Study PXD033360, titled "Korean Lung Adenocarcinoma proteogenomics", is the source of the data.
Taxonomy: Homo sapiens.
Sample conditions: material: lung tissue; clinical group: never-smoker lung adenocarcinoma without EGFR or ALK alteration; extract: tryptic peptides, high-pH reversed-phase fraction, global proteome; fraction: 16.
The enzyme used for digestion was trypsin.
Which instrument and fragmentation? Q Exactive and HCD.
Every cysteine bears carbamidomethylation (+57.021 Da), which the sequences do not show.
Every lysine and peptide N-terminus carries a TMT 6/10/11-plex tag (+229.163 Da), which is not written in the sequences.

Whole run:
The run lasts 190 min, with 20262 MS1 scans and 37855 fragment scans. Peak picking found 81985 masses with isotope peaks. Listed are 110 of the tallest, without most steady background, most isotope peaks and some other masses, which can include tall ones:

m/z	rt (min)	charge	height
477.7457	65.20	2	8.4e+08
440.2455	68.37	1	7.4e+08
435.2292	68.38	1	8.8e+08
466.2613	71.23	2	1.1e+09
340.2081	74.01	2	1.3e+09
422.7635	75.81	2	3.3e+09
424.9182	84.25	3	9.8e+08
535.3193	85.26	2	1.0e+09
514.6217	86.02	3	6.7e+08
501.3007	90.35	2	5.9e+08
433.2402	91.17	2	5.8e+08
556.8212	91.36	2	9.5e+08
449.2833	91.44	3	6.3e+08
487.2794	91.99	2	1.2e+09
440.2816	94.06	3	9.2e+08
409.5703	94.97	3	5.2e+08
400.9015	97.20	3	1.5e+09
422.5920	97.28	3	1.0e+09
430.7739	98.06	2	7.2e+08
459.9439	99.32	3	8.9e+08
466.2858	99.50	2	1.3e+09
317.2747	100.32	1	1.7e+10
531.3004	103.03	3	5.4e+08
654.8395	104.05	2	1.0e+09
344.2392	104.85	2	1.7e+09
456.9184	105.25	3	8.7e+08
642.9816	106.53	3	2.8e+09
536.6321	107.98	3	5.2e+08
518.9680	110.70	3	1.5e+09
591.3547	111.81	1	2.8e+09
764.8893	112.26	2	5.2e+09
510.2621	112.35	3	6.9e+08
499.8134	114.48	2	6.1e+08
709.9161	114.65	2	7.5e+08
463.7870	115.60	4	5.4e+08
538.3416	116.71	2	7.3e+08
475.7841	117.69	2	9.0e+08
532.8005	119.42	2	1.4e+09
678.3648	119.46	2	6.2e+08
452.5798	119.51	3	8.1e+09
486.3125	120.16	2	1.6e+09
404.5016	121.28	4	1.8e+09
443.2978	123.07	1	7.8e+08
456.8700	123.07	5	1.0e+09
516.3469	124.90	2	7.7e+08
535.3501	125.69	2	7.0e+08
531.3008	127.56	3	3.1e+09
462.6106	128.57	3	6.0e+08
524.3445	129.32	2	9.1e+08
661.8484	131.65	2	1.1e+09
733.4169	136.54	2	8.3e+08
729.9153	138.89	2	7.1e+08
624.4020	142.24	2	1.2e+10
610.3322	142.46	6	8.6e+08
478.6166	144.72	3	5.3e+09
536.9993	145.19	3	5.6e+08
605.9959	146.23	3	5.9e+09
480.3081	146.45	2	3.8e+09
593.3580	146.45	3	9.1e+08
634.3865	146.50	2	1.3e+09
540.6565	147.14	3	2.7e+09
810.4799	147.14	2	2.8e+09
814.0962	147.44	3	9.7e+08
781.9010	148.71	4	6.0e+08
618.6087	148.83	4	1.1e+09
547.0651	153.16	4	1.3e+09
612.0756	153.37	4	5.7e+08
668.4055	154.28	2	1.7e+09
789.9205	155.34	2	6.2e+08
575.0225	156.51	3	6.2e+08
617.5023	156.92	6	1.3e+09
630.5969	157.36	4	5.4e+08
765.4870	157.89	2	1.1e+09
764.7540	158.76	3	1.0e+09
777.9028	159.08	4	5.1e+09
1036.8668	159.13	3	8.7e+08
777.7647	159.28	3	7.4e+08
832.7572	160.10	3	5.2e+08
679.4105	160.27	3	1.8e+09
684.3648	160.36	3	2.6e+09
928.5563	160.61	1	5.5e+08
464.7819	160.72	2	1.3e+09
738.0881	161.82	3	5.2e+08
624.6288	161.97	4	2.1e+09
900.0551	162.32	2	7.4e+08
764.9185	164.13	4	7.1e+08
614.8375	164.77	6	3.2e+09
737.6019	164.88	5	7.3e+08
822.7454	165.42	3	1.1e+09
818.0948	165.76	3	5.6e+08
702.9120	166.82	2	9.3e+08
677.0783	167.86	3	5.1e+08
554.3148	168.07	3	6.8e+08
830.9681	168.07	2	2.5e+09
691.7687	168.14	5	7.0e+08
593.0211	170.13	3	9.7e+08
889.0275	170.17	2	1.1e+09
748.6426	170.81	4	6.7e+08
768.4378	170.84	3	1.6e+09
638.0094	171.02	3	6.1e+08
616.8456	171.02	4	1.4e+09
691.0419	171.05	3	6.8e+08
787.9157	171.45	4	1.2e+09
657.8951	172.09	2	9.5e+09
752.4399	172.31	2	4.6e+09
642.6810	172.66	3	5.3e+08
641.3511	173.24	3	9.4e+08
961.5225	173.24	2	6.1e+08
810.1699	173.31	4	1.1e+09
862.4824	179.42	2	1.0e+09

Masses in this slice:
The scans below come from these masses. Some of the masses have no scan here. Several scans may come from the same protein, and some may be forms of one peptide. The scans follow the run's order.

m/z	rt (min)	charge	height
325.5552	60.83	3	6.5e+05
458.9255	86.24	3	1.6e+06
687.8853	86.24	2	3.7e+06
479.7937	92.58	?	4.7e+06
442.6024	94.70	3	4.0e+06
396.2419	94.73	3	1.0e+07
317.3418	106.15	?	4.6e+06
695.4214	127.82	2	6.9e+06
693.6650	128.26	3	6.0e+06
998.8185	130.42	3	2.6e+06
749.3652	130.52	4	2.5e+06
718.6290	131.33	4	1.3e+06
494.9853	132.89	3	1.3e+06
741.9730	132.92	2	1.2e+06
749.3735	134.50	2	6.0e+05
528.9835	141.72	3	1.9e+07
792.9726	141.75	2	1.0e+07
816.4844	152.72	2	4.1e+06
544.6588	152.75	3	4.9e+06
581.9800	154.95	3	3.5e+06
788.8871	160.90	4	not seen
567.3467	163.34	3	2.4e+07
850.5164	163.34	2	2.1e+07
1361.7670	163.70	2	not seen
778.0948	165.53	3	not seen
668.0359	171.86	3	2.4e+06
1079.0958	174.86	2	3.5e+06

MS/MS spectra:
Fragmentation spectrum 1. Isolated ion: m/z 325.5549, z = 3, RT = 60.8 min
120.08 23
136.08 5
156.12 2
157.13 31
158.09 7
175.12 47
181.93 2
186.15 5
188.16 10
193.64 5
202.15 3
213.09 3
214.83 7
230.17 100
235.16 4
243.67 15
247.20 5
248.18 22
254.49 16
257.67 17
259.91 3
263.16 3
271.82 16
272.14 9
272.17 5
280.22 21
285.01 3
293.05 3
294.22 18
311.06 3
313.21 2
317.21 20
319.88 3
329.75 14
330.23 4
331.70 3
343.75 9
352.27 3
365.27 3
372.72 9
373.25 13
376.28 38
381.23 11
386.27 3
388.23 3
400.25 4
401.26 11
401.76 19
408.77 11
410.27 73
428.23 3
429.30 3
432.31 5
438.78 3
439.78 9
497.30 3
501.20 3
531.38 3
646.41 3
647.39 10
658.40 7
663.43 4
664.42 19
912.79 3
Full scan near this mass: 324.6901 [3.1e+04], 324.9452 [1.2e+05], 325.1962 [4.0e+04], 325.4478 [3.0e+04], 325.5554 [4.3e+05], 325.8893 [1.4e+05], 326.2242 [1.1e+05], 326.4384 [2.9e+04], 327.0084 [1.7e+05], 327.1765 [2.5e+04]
Identified fragments: no ion series assigned
Potential peptides: no peptide assigned

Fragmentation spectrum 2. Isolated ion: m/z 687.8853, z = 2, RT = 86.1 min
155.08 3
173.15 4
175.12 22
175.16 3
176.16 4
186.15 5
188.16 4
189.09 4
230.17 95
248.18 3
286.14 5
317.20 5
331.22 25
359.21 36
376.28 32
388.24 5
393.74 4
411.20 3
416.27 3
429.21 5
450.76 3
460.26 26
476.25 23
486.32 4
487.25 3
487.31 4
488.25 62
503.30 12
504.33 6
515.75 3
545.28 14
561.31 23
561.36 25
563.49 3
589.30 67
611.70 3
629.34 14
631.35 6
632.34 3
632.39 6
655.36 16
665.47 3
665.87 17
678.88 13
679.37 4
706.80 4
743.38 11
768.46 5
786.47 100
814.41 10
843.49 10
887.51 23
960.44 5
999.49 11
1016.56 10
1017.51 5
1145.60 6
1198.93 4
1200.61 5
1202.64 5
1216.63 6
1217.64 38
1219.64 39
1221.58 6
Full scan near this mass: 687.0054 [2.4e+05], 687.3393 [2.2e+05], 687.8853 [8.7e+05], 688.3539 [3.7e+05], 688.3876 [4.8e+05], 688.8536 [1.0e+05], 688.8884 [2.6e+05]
Identified fragments:
- y1, 376.28
- y2, 504.33
- y3, 561.36
- y4, 632.39
- y6, 786.47
- y6++, 393.74
- y7, 887.51
- y8, 1016.56
- b1, 359.21
- b2, 488.25
- b3, 589.30
- b5, 743.38
- b6, 814.41
- b8, 999.49
- y2-H2O, 486.32
- y2-NH3, 487.31
- a1, 331.22
- a2, 460.26
- a3, 561.31
- prec-H2O++, 678.88
- prec-NH3++, 679.37
- PG internal, 155.08
- PGAGQ internal, 411.20
- cleaved tag, 230.17
Potential peptides:
  EETPGAGQK [almost certain]
From: Equilibrative nucleobase transporter 1 (SLC43A3, Q8NBI5)

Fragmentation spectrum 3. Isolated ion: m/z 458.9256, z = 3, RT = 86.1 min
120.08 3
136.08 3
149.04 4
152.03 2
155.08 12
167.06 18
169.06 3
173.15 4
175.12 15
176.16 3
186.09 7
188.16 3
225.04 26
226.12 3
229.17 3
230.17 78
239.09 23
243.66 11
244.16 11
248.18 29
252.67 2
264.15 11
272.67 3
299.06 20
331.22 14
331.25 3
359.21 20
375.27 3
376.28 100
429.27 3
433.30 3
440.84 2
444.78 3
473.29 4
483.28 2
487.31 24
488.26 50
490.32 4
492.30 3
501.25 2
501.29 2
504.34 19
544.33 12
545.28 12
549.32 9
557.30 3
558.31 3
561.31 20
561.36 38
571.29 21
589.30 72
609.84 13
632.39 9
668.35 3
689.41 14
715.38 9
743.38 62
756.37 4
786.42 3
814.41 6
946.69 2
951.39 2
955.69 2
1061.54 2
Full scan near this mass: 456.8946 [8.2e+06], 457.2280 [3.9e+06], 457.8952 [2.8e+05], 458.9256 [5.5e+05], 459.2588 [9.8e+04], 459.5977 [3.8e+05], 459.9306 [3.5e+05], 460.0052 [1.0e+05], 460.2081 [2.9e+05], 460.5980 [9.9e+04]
The same neutral mass as scan 2, at another charge and at about the same time. Shared peaks include that scan's b2, b3, b5, b6, y1, y2, y3 and y4.
Identified fragments:
- y1, 376.28
- y2, 504.34
- y2++, 252.67
- y3, 561.36
- y4, 632.39
- y5, 689.41
- b1, 359.21
- b2, 488.26
- b3, 589.30
- b5, 743.38
- b6, 814.41
- y2-NH3, 487.31
- y2-NH3++, 244.16
- y3-NH3, 544.33
- y3-NH3++, 272.67
- b3-H2O, 571.29
- b4-H2O, 668.35
- a1, 331.22
- a3, 561.31
- a5, 715.38
- a6, 786.42
- PG internal, 155.08
- GQ internal, 186.09
- PGA internal, 226.12
- cleaved tag, 230.17
Potential peptides:
  EETPGAGQK [almost certain]
From: Equilibrative nucleobase transporter 1 (SLC43A3, Q8NBI5)

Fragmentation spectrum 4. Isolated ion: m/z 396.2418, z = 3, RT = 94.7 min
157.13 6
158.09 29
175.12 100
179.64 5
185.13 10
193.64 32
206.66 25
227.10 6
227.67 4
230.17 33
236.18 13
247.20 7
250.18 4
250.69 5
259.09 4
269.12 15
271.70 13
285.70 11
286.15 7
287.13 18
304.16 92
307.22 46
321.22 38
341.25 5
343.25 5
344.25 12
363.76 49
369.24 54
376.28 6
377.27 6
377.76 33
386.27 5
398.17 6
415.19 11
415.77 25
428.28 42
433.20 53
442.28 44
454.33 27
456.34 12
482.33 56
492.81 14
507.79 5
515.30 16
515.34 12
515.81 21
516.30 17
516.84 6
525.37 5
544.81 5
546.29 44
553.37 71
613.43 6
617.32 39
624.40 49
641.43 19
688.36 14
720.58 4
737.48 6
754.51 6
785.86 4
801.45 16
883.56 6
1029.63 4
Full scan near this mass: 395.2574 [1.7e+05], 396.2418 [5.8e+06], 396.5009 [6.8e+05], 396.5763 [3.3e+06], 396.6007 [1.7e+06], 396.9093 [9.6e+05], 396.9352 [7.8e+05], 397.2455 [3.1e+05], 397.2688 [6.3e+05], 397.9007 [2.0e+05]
Identified fragments:
- y1, 175.12
- y2, 304.16
- y3, 433.20
- y4, 546.29
- y5, 617.32
- y6, 688.36
- y7, 801.45
- b1, 386.27
- b1++, 193.64
- b2++, 250.18
- b3++, 285.70
- b4, 641.43
- b4++, 321.22
- b5, 754.51
- b5++, 377.76
- b6, 883.56
- b6++, 442.28
- y1-NH3, 158.09
- y2-H2O, 286.15
- y2-NH3, 287.13
- y3-H2O, 415.19
- b2-NH3, 482.33
- b3-NH3, 553.37
- b4-NH3, 624.40
- b5-NH3, 737.48
- b5-NH3++, 369.24
- a4, 613.43
- LA-CO internal, 157.13
- LA internal, 185.13
- EE internal, 259.09
- cleaved tag, 230.17
Potential peptides:
  RLAALEER [almost certain]
From: Olfactomedin-like protein 3 (OLFML3, Q9NRN5)

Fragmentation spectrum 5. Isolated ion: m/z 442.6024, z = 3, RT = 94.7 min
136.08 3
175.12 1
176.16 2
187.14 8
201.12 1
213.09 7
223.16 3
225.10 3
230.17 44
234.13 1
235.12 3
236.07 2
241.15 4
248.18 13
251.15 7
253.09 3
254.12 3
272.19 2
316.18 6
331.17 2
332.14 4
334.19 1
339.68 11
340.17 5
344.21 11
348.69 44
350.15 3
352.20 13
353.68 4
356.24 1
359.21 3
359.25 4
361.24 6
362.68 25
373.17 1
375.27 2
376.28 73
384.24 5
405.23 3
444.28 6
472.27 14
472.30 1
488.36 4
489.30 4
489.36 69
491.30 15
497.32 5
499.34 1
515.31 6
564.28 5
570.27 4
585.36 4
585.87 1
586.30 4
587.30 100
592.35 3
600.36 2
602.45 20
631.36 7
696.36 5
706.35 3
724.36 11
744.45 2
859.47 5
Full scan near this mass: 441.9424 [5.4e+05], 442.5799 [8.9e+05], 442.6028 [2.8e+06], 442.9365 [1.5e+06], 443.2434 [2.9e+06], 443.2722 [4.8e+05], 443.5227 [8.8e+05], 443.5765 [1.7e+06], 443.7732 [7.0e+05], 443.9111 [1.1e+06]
Identified fragments:
- y1, 376.28
- y2, 489.36
- y3, 602.45
- b1, 344.21
- b2, 472.27
- b3, 587.30
- b4, 724.36
- b4++, 362.68
- y1-NH3, 359.25
- b3-NH3, 570.27
- b4-H2O, 706.35
- b4-H2O++, 353.68
- a2, 444.28
- a4, 696.36
- HL-CO internal, 223.16
- DH-CO internal, 225.10
- HL internal, 251.15
- DH internal, 253.09
- cleaved tag, 230.17
Potential peptides:
  NQDHLLK [almost certain]
From: Rapamycin-insensitive companion of mTOR (RICTOR, Q6R327)

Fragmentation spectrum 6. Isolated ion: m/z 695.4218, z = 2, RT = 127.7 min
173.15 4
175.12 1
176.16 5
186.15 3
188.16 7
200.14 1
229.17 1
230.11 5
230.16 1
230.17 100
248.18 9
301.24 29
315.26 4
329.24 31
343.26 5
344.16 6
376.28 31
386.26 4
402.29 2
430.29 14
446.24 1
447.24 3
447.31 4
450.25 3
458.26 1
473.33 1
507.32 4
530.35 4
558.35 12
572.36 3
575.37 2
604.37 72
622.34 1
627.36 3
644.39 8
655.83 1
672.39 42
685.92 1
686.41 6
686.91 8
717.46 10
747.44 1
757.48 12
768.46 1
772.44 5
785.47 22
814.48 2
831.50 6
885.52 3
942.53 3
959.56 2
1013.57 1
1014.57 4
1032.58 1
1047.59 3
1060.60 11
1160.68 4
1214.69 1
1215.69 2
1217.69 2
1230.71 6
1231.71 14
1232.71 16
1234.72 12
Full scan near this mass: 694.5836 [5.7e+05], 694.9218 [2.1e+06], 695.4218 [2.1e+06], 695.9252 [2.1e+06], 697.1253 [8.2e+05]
Identified fragments:
- y1, 376.28
- y2, 507.32
- y3, 604.37
- y4, 717.46
- y5, 831.50
- y6, 959.56
- y7, 1060.60
- b1, 329.24
- b2, 430.29
- b3, 558.35
- b4, 672.39
- b5, 785.47
- b7, 1013.57
- y5-NH3, 814.48
- y6-NH3, 942.53
- a1, 301.24
- a2, 402.29
- a3, 530.35
- a4, 644.39
- a5, 757.48
- prec-H2O++, 685.92
- prec-NH3++, 686.41
- TQ internal, 230.11
- TQN internal, 344.16
- cleaved tag, 230.17
- prec-NH3++ M+1, 686.91
- b7 M+1, 1014.57
Potential peptides:
  VTQNLPMK via the M+1 peak [highly likely]
From: Heterogeneous nuclear ribonucleoprotein U-like protein 2 (HNRNPUL2, Q1KMD3)

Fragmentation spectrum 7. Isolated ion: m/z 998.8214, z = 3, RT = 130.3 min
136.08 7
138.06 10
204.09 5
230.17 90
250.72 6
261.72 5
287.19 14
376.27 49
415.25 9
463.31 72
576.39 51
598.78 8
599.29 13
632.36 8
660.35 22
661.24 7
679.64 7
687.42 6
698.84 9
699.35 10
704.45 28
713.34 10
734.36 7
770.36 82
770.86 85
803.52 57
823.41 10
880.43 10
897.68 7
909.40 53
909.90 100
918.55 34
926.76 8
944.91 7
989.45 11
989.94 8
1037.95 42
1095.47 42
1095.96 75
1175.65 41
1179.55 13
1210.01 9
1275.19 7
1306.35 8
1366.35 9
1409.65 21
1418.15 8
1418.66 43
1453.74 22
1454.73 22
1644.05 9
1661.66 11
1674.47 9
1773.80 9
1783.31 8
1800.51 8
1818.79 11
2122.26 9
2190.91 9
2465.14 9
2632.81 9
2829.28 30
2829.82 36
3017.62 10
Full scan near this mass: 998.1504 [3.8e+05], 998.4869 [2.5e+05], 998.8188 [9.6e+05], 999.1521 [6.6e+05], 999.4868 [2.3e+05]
Identified fragments:
- y1, 376.27
- y2, 463.31
- y3, 576.39
- y4, 704.45
- y5, 803.52
- y6, 918.55
- y9, 1175.65
- y11, 1453.74
- b1, 287.19
- b2, 415.25
- b5, 660.35
- b6, 823.41
- b7, 880.43
- b9++, 598.78
- b12++, 770.36
- b14++, 909.40
- b17++, 1037.95
- b18++, 1095.47
- y4-NH3, 687.42
- b9-NH3, 1179.55
- a5, 632.36
- imm Y, 136.08
- cleaved tag, 230.17
- b9++ M+1, 599.29
- b12++ M+1, 770.86
- b14++ M+1, 909.90
- b18++ M+1, 1095.96
- y11 M+1, 1454.73
Potential peptides:
  GQSGTYGCRVEDYDAADDVQLSK via the M+2 peak [almost certain]
From: Basal cell adhesion molecule (BCAM, P50895)

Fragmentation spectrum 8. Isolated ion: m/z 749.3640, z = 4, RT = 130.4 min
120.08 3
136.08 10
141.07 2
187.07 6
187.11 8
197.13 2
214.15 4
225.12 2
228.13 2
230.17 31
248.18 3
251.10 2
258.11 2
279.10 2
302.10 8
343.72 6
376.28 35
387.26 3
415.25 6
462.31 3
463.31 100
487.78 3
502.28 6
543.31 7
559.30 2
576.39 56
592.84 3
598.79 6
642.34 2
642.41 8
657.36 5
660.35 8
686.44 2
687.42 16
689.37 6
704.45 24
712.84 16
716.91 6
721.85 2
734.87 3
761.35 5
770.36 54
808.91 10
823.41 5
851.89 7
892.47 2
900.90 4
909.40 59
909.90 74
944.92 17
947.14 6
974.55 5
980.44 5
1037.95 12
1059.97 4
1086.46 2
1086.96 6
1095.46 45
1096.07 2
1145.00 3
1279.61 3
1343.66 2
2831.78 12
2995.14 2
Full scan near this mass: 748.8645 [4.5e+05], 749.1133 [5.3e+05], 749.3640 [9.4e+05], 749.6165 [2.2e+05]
Identified fragments:
- y1, 376.28
- y2, 463.31
- y3, 576.39
- y4, 704.45
- b2, 415.25
- b3, 502.28
- b4, 559.30
- b5, 660.35
- b6, 823.41
- b9++, 598.79
- b11++, 712.84
- b12++, 770.36
- b13++, 851.89
- b14++, 909.40
- b15++, 944.92
- b16++, 980.44
- b17++, 1037.95
- b18++, 1095.46
- b19++, 1145.00
- y4-H2O, 686.44
- y4-NH3, 687.42
- y4-H2O++, 343.72
- b5-H2O, 642.34
- b12-H2O++, 761.35
- b14-NH3++, 900.90
- b18-H2O++, 1086.46
- b18-NH3++, 1086.96
- a2, 387.26
- DA internal, 187.07
- VQ internal, 228.13
- DY-CO internal, 251.10
- DAA internal, 258.11
- DY internal, 279.10
- ADD internal, 302.10
- imm Y, 136.08
- cleaved tag, 230.17
- b14++ M+1, 909.90
Potential peptides:
  GQSGTYGCRVEDYDAADDVQLSK via the M+2 peak [almost certain]
From: Basal cell adhesion molecule (BCAM, P50895)

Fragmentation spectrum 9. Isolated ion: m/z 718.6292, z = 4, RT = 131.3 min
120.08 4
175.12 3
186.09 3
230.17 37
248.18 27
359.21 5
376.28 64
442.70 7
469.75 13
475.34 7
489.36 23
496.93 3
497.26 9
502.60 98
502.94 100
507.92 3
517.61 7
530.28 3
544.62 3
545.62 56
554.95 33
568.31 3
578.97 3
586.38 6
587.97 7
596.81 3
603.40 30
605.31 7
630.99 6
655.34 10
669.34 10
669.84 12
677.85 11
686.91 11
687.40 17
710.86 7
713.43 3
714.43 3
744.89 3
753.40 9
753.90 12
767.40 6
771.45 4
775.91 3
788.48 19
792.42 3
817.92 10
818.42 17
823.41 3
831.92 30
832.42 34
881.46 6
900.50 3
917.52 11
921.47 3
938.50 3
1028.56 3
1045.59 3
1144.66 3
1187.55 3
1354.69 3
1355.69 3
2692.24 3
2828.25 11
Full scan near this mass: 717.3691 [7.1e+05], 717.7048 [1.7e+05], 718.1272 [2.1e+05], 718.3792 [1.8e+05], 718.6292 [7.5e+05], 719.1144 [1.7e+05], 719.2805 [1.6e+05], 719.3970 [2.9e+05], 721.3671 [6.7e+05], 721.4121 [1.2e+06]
Identified fragments:
- y1, 376.28
- y2, 489.36
- y3, 603.40
- y5, 788.48
- y6, 917.52
- y7, 1045.59
- y8, 1144.66
- y11++, 767.40
- b1, 359.21
- b5, 938.50
- b5++, 469.75
- b8++, 605.31
- b9++, 669.34
- y3-NH3, 586.38
- y4-NH3, 714.43
- y5-NH3, 771.45
- y6-NH3, 900.50
- y7-NH3, 1028.56
- b4-NH3, 792.42
- b5-NH3, 921.47
- imm F, 120.08
- cleaved tag, 230.17
- b9++ M+1, 669.84
Potential peptides:
  EFRFEPSSQM[+15.9949]IEVQEGQNLK via the M+1 peak [highly likely]
From: BOS complex subunit NOMO1 (NOMO1, Q15155) (or a close relative)

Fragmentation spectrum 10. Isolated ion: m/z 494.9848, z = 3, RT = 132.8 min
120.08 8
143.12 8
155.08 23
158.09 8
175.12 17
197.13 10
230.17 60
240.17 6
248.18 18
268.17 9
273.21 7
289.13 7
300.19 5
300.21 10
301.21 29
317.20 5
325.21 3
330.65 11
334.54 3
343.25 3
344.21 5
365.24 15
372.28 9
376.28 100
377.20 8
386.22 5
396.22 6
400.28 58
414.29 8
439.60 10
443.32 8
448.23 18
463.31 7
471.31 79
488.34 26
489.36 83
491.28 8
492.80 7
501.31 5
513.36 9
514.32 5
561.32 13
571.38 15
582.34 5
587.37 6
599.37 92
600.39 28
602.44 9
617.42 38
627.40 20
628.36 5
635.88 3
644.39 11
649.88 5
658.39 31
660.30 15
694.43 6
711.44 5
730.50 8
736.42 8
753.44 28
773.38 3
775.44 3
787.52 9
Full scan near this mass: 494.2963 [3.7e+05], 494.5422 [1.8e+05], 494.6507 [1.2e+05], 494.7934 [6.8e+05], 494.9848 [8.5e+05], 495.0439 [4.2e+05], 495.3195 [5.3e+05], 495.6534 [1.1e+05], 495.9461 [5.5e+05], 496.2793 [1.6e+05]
Identified fragments:
- y1, 376.28
- y2, 489.36
- y3, 617.42
- y4, 730.50
- y5, 787.52
- b1, 301.21
- b2, 400.28
- b3, 471.31
- b4, 599.37
- b6, 753.44
- y3-NH3, 600.39
- b4-NH3, 582.34
- b6-NH3, 736.42
- a1, 273.21
- a2, 372.28
- a3, 443.32
- a4, 571.38
- PG internal, 155.08
- PGL internal, 268.17
- VAQP internal, 396.22
- cleaved tag, 230.17
Potential peptides:
  AVAQPGLQLK [almost certain]
From: Thrombospondin-3 (THBS3, P49746)

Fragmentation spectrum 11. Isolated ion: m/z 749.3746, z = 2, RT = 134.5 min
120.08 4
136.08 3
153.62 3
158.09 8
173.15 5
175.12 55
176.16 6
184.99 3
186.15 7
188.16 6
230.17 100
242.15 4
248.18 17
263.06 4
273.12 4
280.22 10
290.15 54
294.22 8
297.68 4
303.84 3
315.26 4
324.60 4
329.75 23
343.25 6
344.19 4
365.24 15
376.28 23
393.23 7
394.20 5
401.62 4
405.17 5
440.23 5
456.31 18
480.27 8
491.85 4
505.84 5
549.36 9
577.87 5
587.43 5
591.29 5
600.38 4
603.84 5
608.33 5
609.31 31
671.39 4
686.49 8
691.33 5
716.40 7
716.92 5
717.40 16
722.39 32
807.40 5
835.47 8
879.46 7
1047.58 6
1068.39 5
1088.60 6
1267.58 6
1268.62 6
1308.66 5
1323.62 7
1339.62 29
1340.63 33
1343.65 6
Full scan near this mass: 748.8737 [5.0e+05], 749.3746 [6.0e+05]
Identified fragments:
- y1, 175.12
- y2, 290.15
- y3, 405.17
- b1, 393.23
- b2, 480.27
- b3, 609.31
- b4, 722.39
- b5, 835.47
- y1-NH3, 158.09
- y2-NH3, 273.12
- b3-H2O, 591.29
- a1, 365.24
- imm Y, 136.08
- cleaved tag, 230.17
Potential peptides:
  YSELLQEDDR via the M+1 peak [highly likely]
From: Probable ATP-dependent RNA helicase DDX60 (DDX60, Q8IY21)

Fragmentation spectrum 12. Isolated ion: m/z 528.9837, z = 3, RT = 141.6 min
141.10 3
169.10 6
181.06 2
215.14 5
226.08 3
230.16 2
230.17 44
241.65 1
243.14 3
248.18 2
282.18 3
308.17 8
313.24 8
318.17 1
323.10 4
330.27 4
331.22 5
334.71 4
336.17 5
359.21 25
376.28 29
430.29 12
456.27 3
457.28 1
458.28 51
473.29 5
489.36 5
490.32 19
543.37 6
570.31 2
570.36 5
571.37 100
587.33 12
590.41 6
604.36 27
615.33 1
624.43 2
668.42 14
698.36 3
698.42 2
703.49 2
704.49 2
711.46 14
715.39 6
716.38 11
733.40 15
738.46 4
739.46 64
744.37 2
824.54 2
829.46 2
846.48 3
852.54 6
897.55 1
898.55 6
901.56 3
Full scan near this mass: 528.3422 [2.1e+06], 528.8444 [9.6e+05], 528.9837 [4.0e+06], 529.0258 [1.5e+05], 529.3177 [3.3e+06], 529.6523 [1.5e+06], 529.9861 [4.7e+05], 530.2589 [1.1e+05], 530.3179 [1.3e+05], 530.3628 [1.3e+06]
Identified fragments:
- y1, 376.28
- y2, 490.32
- y3, 604.36
- y4, 733.40
- y5, 846.48
- b1, 359.21
- b2, 458.28
- b3, 571.37
- b4, 668.42
- b5, 739.46
- b6, 852.54
- y2-NH3, 473.29
- y3-NH3, 587.33
- y4-H2O, 715.39
- y4-NH3, 716.38
- y5-NH3, 829.46
- a1, 331.22
- a2, 430.29
- a3, 543.37
- a5, 711.46
- a6, 824.54
- PA-CO internal, 141.10
- PA internal, 169.10
- LE-CO internal, 215.14
- LE internal, 243.14
- LPA internal, 282.18
- cleaved tag, 230.17
Potential peptides:
  EVLPALENNK [almost certain]
From: Prefoldin subunit 2 (PFDN2, Q9UHV9)

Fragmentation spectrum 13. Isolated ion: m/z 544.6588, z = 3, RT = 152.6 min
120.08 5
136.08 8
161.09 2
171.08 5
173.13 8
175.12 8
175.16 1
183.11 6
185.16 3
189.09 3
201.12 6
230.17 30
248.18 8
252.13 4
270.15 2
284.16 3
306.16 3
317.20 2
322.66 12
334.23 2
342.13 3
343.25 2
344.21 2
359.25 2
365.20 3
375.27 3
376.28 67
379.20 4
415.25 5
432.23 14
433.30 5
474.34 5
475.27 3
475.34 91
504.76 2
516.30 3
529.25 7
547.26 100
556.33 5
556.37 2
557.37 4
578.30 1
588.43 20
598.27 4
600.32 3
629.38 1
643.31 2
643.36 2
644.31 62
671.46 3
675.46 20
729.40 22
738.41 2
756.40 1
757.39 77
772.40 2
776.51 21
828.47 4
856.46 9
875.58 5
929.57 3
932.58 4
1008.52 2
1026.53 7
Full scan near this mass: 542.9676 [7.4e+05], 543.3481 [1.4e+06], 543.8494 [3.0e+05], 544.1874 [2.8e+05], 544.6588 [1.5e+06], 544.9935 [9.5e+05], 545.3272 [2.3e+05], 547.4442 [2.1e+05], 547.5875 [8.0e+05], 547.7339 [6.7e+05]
Identified fragments:
- y1, 376.28
- y2, 475.34
- y3, 588.43
- y4, 675.46
- y5, 776.51
- y6, 875.58
- b1, 317.20
- b2, 432.23
- b3, 547.26
- b4, 644.31
- b5, 757.39
- b6, 856.46
- y1-NH3, 359.25
- b3-H2O, 529.25
- b8-H2O, 1026.53
- a5, 729.40
- a6, 828.47
- TS-CO internal, 161.09
- TS-H2O internal, 171.08
- VT-CO internal, 173.13
- VT-H2O internal, 183.11
- TS internal, 189.09
- VT internal, 201.12
- cleaved tag, 230.17
Potential peptides:
  SDDPIVTSLVK [almost certain]
From: Probable ATP-dependent RNA helicase DDX60 (DDX60, Q8IY21)

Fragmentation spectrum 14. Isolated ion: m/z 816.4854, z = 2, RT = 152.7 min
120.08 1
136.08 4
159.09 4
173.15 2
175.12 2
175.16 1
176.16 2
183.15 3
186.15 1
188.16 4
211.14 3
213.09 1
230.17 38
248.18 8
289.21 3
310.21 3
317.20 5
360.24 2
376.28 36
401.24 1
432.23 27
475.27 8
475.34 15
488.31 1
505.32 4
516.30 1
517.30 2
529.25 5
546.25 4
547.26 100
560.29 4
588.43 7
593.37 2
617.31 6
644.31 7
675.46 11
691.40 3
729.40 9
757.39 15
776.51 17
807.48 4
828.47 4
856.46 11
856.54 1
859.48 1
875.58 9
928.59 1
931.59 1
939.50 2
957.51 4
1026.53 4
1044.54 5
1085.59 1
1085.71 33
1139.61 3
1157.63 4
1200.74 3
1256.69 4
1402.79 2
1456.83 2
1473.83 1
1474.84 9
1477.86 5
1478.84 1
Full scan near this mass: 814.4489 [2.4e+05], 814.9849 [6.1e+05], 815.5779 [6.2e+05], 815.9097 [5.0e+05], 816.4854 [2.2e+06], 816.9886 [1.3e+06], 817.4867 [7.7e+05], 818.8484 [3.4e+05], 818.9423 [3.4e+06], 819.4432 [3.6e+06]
Same neutral mass as scan 13, at another charge and at about the same time. Shared peaks include scan 13's b5, b6, y1, y2, y3, y4, y5 and y6.
Identified fragments:
- y1, 376.28
- y2, 475.34
- y3, 588.43
- y4, 675.46
- y5, 776.51
- y6, 875.58
- y8, 1085.71
- y9, 1200.74
- b1, 317.20
- b2, 432.23
- b3, 547.26
- b4, 644.31
- b5, 757.39
- b6, 856.46
- b7, 957.51
- b8, 1044.54
- b9, 1157.63
- b10, 1256.69
- b3-H2O, 529.25
- b7-H2O, 939.50
- b8-H2O, 1026.53
- b9-H2O, 1139.61
- a1, 289.21
- a5, 729.40
- a6, 828.47
- prec-H2O++, 807.48
- PI-CO internal, 183.15
- PI internal, 211.14
- DP internal, 213.09
- PIV internal, 310.21
- IVTS internal, 401.24
- cleaved tag, 230.17
Potential peptides:
  SDDPIVTSLVK [almost certain]
From: Probable ATP-dependent RNA helicase DDX60 (DDX60, Q8IY21)

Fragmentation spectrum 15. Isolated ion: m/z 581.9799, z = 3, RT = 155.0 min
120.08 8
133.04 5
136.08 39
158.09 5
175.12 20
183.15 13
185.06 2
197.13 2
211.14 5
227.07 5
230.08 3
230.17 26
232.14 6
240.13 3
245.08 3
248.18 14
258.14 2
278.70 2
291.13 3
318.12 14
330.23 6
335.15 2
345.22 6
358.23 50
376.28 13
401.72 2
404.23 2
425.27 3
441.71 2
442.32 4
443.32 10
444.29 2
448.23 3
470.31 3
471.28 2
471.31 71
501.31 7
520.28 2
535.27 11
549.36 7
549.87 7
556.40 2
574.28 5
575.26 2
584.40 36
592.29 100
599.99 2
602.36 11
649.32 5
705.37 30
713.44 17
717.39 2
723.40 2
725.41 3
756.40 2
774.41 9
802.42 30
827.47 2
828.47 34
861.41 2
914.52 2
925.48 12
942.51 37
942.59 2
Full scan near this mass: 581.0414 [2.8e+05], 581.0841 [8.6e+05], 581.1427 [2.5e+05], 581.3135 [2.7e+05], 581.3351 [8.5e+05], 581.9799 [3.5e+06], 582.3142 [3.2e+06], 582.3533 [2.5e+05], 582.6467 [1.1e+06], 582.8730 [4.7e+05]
Identified fragments:
- y1, 175.12
- y2, 335.15
- y3, 448.23
- y4, 535.27
- y5, 592.29
- y6, 705.37
- y7, 802.42
- y7++, 401.72
- b1, 358.23
- b2, 471.31
- b3, 584.40
- b4, 713.44
- b5, 828.47
- b6, 942.51
- y1-NH3, 158.09
- y2-NH3, 318.12
- y5-H2O, 574.28
- y5-NH3, 575.26
- b6-NH3, 925.48
- a1, 330.23
- a2, 443.32
- a3, 556.40
- PL-CO internal, 183.15
- PL internal, 211.14
- ED-H2O internal, 227.07
- DN internal, 230.08
- LGS-H2O internal, 240.13
- ED internal, 245.08
- LGS internal, 258.14
- imm C(cam), 133.04
- cleaved tag, 230.17
Potential peptides:
  QIIEDNPLGSLCR [almost certain]
From: 1-phosphatidylinositol 4,5-bisphosphate phosphodiesterase gamma-2 (PLCG2, P16885)

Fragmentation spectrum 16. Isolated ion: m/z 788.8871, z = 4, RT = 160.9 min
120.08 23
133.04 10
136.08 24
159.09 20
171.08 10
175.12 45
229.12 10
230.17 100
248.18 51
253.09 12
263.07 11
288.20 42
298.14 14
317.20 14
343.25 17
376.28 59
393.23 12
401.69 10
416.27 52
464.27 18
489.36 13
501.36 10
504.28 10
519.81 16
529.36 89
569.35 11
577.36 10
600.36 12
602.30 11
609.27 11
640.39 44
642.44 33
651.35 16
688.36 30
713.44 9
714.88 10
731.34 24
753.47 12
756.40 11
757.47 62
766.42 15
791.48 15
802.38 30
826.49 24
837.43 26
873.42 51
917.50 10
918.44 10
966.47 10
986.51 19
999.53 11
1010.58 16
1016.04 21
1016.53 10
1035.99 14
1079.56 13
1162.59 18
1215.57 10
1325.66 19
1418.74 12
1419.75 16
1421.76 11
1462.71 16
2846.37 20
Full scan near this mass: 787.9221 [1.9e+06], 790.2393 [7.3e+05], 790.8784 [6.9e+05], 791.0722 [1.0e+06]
Identified fragments:
- y1, 175.12
- y4, 504.28
- y5, 651.35
- y6, 837.43
- y7, 966.47
- y8, 1079.56
- b1, 317.20
- b2, 416.27
- b3, 529.36
- b4, 642.44
- b5, 757.47
- b6, 917.50
- y9-CH4SO, 1162.59
- y10-CH4SO, 1325.66
- y11-CH4SO, 1462.71
- a3, 501.36
- PTGTHD internal, 609.27
- imm F, 120.08
- imm C(cam), 133.04
- imm Y, 136.08
- imm W, 159.09
- cleaved tag, 230.17
Potential peptides:
  SVILDCTPTGTHDHYM[+15.9949]LEWFLTDR [highly likely]
From: Basal cell adhesion molecule (BCAM, P50895)

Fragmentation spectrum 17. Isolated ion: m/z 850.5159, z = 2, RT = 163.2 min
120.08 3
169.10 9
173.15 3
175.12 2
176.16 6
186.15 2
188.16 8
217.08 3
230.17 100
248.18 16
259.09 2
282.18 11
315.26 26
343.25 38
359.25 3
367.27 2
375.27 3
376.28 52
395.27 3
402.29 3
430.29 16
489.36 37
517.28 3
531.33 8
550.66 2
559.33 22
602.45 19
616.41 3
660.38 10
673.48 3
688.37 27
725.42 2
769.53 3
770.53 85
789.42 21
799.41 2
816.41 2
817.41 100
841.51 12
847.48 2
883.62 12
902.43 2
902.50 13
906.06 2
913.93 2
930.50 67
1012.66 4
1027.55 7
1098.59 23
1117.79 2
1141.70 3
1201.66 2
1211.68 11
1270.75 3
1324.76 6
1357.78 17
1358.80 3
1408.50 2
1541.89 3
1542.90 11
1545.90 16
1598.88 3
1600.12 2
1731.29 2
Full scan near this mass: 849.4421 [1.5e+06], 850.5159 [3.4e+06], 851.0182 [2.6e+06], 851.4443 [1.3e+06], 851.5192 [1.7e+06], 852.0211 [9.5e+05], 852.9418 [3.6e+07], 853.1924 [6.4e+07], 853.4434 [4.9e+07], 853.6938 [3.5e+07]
Identified fragments:
- y1, 376.28
- y2, 489.36
- y3, 602.45
- y4, 673.48
- y5, 770.53
- y6, 883.62
- y7, 1012.66
- y8, 1141.70
- y9, 1270.75
- y10, 1357.78
- b1, 343.25
- b2, 430.29
- b3, 559.33
- b4, 688.37
- b5, 817.41
- b6, 930.50
- b7, 1027.55
- b8, 1098.59
- b9, 1211.68
- b10, 1324.76
- y1-NH3, 359.25
- b5-H2O, 799.41
- a1, 315.26
- a2, 402.29
- a3, 531.33
- a4, 660.38
- a5, 789.42
- a6, 902.50
- prec-H2O++, 841.51
- PA internal, 169.10
- SE internal, 217.08
- EE internal, 259.09
- LPA internal, 282.18
- LPAI internal, 395.27
- cleaved tag, 230.17
Potential peptides:
  LSEEELPAILK [almost certain]
From: Bargin (BARGIN, Q6ZT62) (or a close relative)

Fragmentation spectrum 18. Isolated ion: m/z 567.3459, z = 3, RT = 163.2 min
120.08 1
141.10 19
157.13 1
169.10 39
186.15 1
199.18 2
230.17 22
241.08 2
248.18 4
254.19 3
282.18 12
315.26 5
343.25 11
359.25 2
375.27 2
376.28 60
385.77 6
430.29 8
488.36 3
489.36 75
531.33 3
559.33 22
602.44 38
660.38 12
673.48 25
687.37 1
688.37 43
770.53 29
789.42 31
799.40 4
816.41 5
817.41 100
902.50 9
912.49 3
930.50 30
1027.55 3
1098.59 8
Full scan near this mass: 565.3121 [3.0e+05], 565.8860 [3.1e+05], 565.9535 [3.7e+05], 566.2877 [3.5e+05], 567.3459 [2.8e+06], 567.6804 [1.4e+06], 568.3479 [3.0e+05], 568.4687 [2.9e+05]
The same neutral mass as scan 17, at another charge and at about the same time. The peaks in common include scan 17's b6, b7, b8, y1, y2, y3, y4 and y5.
Identified fragments:
- y1, 376.28
- y2, 489.36
- y3, 602.44
- y4, 673.48
- y5, 770.53
- y5++, 385.77
- b1, 343.25
- b2, 430.29
- b3, 559.33
- b4, 688.37
- b5, 817.41
- b6, 930.50
- b7, 1027.55
- b8, 1098.59
- y1-NH3, 359.25
- b5-H2O, 799.40
- b6-H2O, 912.49
- a1, 315.26
- a3, 531.33
- a4, 660.38
- a5, 789.42
- a6, 902.50
- PA-CO internal, 141.10
- PA internal, 169.10
- LPA internal, 282.18
- cleaved tag, 230.17
Potential peptides:
  LSEEELPAILK [almost certain]
From: Bargin (BARGIN, Q6ZT62) (or a close relative)

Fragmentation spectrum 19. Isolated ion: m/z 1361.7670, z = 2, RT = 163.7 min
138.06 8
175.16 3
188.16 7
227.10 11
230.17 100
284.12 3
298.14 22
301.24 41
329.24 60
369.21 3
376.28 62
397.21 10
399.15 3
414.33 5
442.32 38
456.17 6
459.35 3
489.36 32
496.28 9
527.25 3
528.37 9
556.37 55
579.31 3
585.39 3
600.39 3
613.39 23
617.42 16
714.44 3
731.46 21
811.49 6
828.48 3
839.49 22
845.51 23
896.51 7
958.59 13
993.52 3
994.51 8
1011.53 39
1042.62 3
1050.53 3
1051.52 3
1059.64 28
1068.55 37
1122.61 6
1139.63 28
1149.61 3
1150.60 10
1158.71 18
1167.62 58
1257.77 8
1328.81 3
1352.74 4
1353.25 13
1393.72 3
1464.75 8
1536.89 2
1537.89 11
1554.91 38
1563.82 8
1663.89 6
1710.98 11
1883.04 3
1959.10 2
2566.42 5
Identified fragments:
- y1, 376.28
- y2, 489.36
- y3, 617.42
- y4, 731.46
- y5, 845.51
- y6, 958.59
- y7, 1059.64
- y8, 1158.71
- y9, 1257.77
- y10, 1328.81
- y12, 1554.91
- y14, 1710.98
- y16, 1883.04
- b1, 329.24
- b2, 442.32
- b3, 556.37
- b4, 613.39
- b6, 839.49
- b7, 896.51
- b8, 1011.53
- b9, 1068.55
- b10, 1167.62
- b12, 1393.72
- b13, 1464.75
- b14, 1563.82
- y3-NH3, 600.39
- y4-NH3, 714.44
- y5-NH3, 828.48
- y7-NH3, 1042.62
- y12-H2O, 1536.89
- y12-NH3, 1537.89
- b8-H2O, 993.52
- b8-NH3, 994.51
- b9-NH3, 1051.52
- b10-H2O, 1149.61
- b10-NH3, 1150.60
- a1, 301.24
- a2, 414.33
- a3, 528.37
- a4, 585.39
- a6, 811.49
- a10, 1139.63
- PE internal, 227.10
- GPE internal, 284.12
- PEA internal, 298.14
- VPEA internal, 397.21
- PEGD internal, 399.15
- PEGDG internal, 456.17
- PEAVV internal, 496.28
- cleaved tag, 230.17
Potential peptides:
  VLNGPEGDGVPEAVVTLNNQIK via the M+1 peak [almost certain]
From: BOS complex subunit NOMO1 (NOMO1, Q15155) (or a close relative)

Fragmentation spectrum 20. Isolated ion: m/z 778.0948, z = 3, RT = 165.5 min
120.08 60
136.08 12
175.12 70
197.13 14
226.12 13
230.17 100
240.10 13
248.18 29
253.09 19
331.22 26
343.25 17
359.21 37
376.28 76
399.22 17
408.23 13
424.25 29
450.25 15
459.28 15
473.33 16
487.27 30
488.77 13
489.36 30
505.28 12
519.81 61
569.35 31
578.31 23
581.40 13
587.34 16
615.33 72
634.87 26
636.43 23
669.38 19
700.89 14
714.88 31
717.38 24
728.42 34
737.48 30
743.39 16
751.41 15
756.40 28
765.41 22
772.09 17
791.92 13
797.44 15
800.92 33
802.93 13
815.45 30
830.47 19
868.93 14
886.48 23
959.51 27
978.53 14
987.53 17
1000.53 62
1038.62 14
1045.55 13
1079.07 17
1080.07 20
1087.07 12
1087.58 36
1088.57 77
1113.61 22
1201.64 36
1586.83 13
Identified fragments:
- y1, 175.12
- y3, 450.25
- y4, 578.31
- y6++, 424.25
- y7++, 488.77
- b1, 359.21
- b2, 487.27
- b3, 615.33
- b4, 728.42
- b5, 815.45
- b6, 886.48
- b7, 1000.53
- b8, 1113.61
- y5-NH3, 717.38
- y6-NH3, 830.47
- y7-NH3, 959.51
- y8-H2O, 1087.58
- y9-NH3, 1201.64
- y11-NH3++, 714.88
- y13-NH3, 1586.83
- y16-NH3++, 978.53
- b5-H2O, 797.44
- a1, 331.22
- a2, 459.28
- a3, 587.34
- prec-NH3+++, 772.09
- imm F, 120.08
- cleaved tag, 230.17
- y8-H2O M+1, 1088.57
Potential peptides:
  EQQLSANIIEELRQFQR via the M+1 peak [almost certain]
From: Sushi repeat-containing protein SRPX2 (SRPX2, O60687)

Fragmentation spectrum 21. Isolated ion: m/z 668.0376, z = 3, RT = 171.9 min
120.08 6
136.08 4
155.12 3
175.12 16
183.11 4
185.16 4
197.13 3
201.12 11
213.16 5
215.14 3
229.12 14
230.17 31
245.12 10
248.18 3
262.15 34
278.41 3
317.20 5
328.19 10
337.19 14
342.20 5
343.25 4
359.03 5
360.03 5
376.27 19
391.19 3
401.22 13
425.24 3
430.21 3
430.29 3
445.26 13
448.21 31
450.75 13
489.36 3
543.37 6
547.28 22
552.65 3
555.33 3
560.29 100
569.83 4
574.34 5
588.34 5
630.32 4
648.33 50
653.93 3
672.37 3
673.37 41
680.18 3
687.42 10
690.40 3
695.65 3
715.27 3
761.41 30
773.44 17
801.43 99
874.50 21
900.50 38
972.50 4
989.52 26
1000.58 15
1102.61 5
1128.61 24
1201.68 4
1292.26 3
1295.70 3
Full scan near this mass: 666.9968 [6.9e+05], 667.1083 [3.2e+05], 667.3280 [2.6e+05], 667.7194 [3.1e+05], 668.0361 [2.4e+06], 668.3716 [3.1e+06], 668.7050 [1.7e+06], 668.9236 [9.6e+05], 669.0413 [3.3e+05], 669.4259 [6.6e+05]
Identified fragments:
- y1, 175.12
- y2, 262.15
- y3, 391.19
- y4, 448.21
- y5, 547.28
- y6, 648.33
- y7, 761.41
- y8, 874.50
- y9, 989.52
- y10, 1102.61
- y11, 1201.68
- b1, 317.20
- b2, 445.26
- b3, 560.29
- b4, 673.37
- b5, 801.43
- b6, 900.50
- b8, 1128.61
- y2-NH3, 245.12
- y4-H2O, 430.21
- y6-H2O, 630.32
- y9-NH3, 972.50
- a5, 773.44
- TV-H2O internal, 183.11
- VI-CO internal, 185.16
- LT-H2O internal, 197.13
- TV internal, 201.12
- VI internal, 213.16
- LT internal, 215.14
- DL internal, 229.12
- VID internal, 328.19
- IDL internal, 342.20
- cleaved tag, 230.17
Potential peptides:
  SQDLQVIDLLTVGESR [almost certain]
From: Thrombospondin-3 (THBS3, P49746)

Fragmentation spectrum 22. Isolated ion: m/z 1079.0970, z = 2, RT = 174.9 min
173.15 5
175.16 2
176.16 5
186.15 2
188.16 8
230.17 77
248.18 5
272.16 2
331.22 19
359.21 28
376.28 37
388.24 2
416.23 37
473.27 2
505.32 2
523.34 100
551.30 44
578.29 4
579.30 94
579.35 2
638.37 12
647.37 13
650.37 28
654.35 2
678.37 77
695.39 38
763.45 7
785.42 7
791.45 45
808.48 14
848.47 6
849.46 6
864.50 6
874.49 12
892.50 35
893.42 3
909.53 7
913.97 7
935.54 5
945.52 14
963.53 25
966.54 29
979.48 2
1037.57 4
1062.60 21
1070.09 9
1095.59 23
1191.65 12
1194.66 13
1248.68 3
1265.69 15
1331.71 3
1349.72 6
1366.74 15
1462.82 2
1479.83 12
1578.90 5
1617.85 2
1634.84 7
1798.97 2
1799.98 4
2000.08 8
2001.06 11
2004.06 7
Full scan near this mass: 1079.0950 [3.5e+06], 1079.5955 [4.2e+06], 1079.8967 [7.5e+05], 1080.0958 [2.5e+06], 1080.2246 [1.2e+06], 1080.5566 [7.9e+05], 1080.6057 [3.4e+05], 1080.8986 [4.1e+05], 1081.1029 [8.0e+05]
Identified fragments:
- y1, 376.28
- y2, 523.34
- y3, 638.37
- y4, 695.39
- y5, 808.48
- y6, 909.53
- y7, 966.54
- y8, 1095.59
- y9, 1194.66
- y10, 1265.69
- y11, 1366.74
- y12, 1479.83
- y13, 1578.90
- y15, 1798.97
- b1, 359.21
- b2, 416.23
- b3, 579.30
- b4, 678.37
- b5, 791.45
- b6, 892.50
- b7, 963.53
- b8, 1062.60
- b9, 1191.65
- b11, 1349.72
- b14, 1634.84
- b6-H2O, 874.49
- b7-H2O, 945.52
- b11-H2O, 1331.71
- a1, 331.22
- a2, 388.24
- a3, 551.30
- a4, 650.37
- a5, 763.45
- a6, 864.50
- a7, 935.54
- prec-H2O++, 1070.09
- TAV internal, 272.16
- cleaved tag, 230.17
- y15 M+1, 1799.98
Potential peptides:
  EGYVLTAVEGTIGDFK [almost certain]
From: BOS complex subunit NOMO1 (NOMO1, Q15155) (or a close relative)

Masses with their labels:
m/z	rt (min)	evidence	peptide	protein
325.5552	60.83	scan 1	no label	-
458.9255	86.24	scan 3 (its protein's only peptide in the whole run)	EETPGAGQK	SLC43A3 (rests on one peptide)
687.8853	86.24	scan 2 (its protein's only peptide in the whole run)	EETPGAGQK	SLC43A3 (rests on one peptide)
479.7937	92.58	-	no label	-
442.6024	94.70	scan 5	NQDHLLK	RICTOR
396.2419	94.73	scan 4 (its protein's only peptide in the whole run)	RLAALEER	OLFML3 (rests on one peptide)
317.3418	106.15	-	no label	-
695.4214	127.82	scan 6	VTQNLPMK via the M+1 peak	HNRNPUL2
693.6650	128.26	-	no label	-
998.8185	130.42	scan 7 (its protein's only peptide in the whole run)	GQSGTYGCRVEDYDAADDVQLSK via the M+2 peak	BCAM (rests on one peptide)
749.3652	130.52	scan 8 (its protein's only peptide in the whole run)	GQSGTYGCRVEDYDAADDVQLSK via the M+2 peak	BCAM (rests on one peptide)
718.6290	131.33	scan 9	EFRFEPSSQM[+15.9949]IEVQEGQNLK via the M+1 peak	NOMO1 (or a close relative)
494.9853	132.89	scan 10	AVAQPGLQLK	THBS3
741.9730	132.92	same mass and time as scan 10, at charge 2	AVAQPGLQLK	THBS3
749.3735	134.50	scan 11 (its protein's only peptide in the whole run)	YSELLQEDDR via the M+1 peak	DDX60 (rests on one peptide)
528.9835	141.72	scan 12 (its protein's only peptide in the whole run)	EVLPALENNK	PFDN2 (rests on one peptide)
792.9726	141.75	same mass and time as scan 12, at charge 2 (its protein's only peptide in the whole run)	EVLPALENNK	PFDN2 (rests on one peptide)
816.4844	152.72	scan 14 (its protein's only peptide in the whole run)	SDDPIVTSLVK	DDX60 (rests on one peptide)
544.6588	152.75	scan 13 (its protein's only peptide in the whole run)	SDDPIVTSLVK	DDX60 (rests on one peptide)
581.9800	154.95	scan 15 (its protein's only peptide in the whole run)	QIIEDNPLGSLCR	PLCG2 (rests on one peptide)
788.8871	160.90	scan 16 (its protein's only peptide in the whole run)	SVILDCTPTGTHDHYM[+15.9949]LEWFLTDR	BCAM (rests on one peptide)
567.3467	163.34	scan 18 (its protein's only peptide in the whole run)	LSEEELPAILK	BARGIN (or a close relative) (rests on one peptide)
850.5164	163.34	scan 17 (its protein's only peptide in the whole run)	LSEEELPAILK	BARGIN (or a close relative) (rests on one peptide)
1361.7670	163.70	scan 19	VLNGPEGDGVPEAVVTLNNQIK via the M+1 peak	NOMO1 (or a close relative)
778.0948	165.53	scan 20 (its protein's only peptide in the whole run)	EQQLSANIIEELRQFQR via the M+1 peak	SRPX2 (rests on one peptide)
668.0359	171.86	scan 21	SQDLQVIDLLTVGESR	THBS3
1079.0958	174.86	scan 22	EGYVLTAVEGTIGDFK	NOMO1 (or a close relative)

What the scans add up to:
- Scans 7, 8 and 16: 2 peptides of Basal cell adhesion molecule (BCAM, P50895). These scans cover residues 48-71 and 330-352 of its 628 residues.
- Scans 9, 19 and 22: 3 peptides of BOS complex subunit NOMO1 (NOMO1, Q15155). These scans cover residues 335-356, 856-871 and 932-951 of its 1222 residues. Each could also come from a close relative.
- Scans 10 and 21: 2 peptides of Thrombospondin-3 (THBS3, P49746). These scans cover residues 22-37 and 824-833 of its 956 residues.
- Scans 11, 13 and 14: 2 peptides of Probable ATP-dependent RNA helicase DDX60 (DDX60, Q8IY21). These scans cover residues 482-492 and 683-692 of its 1712 residues.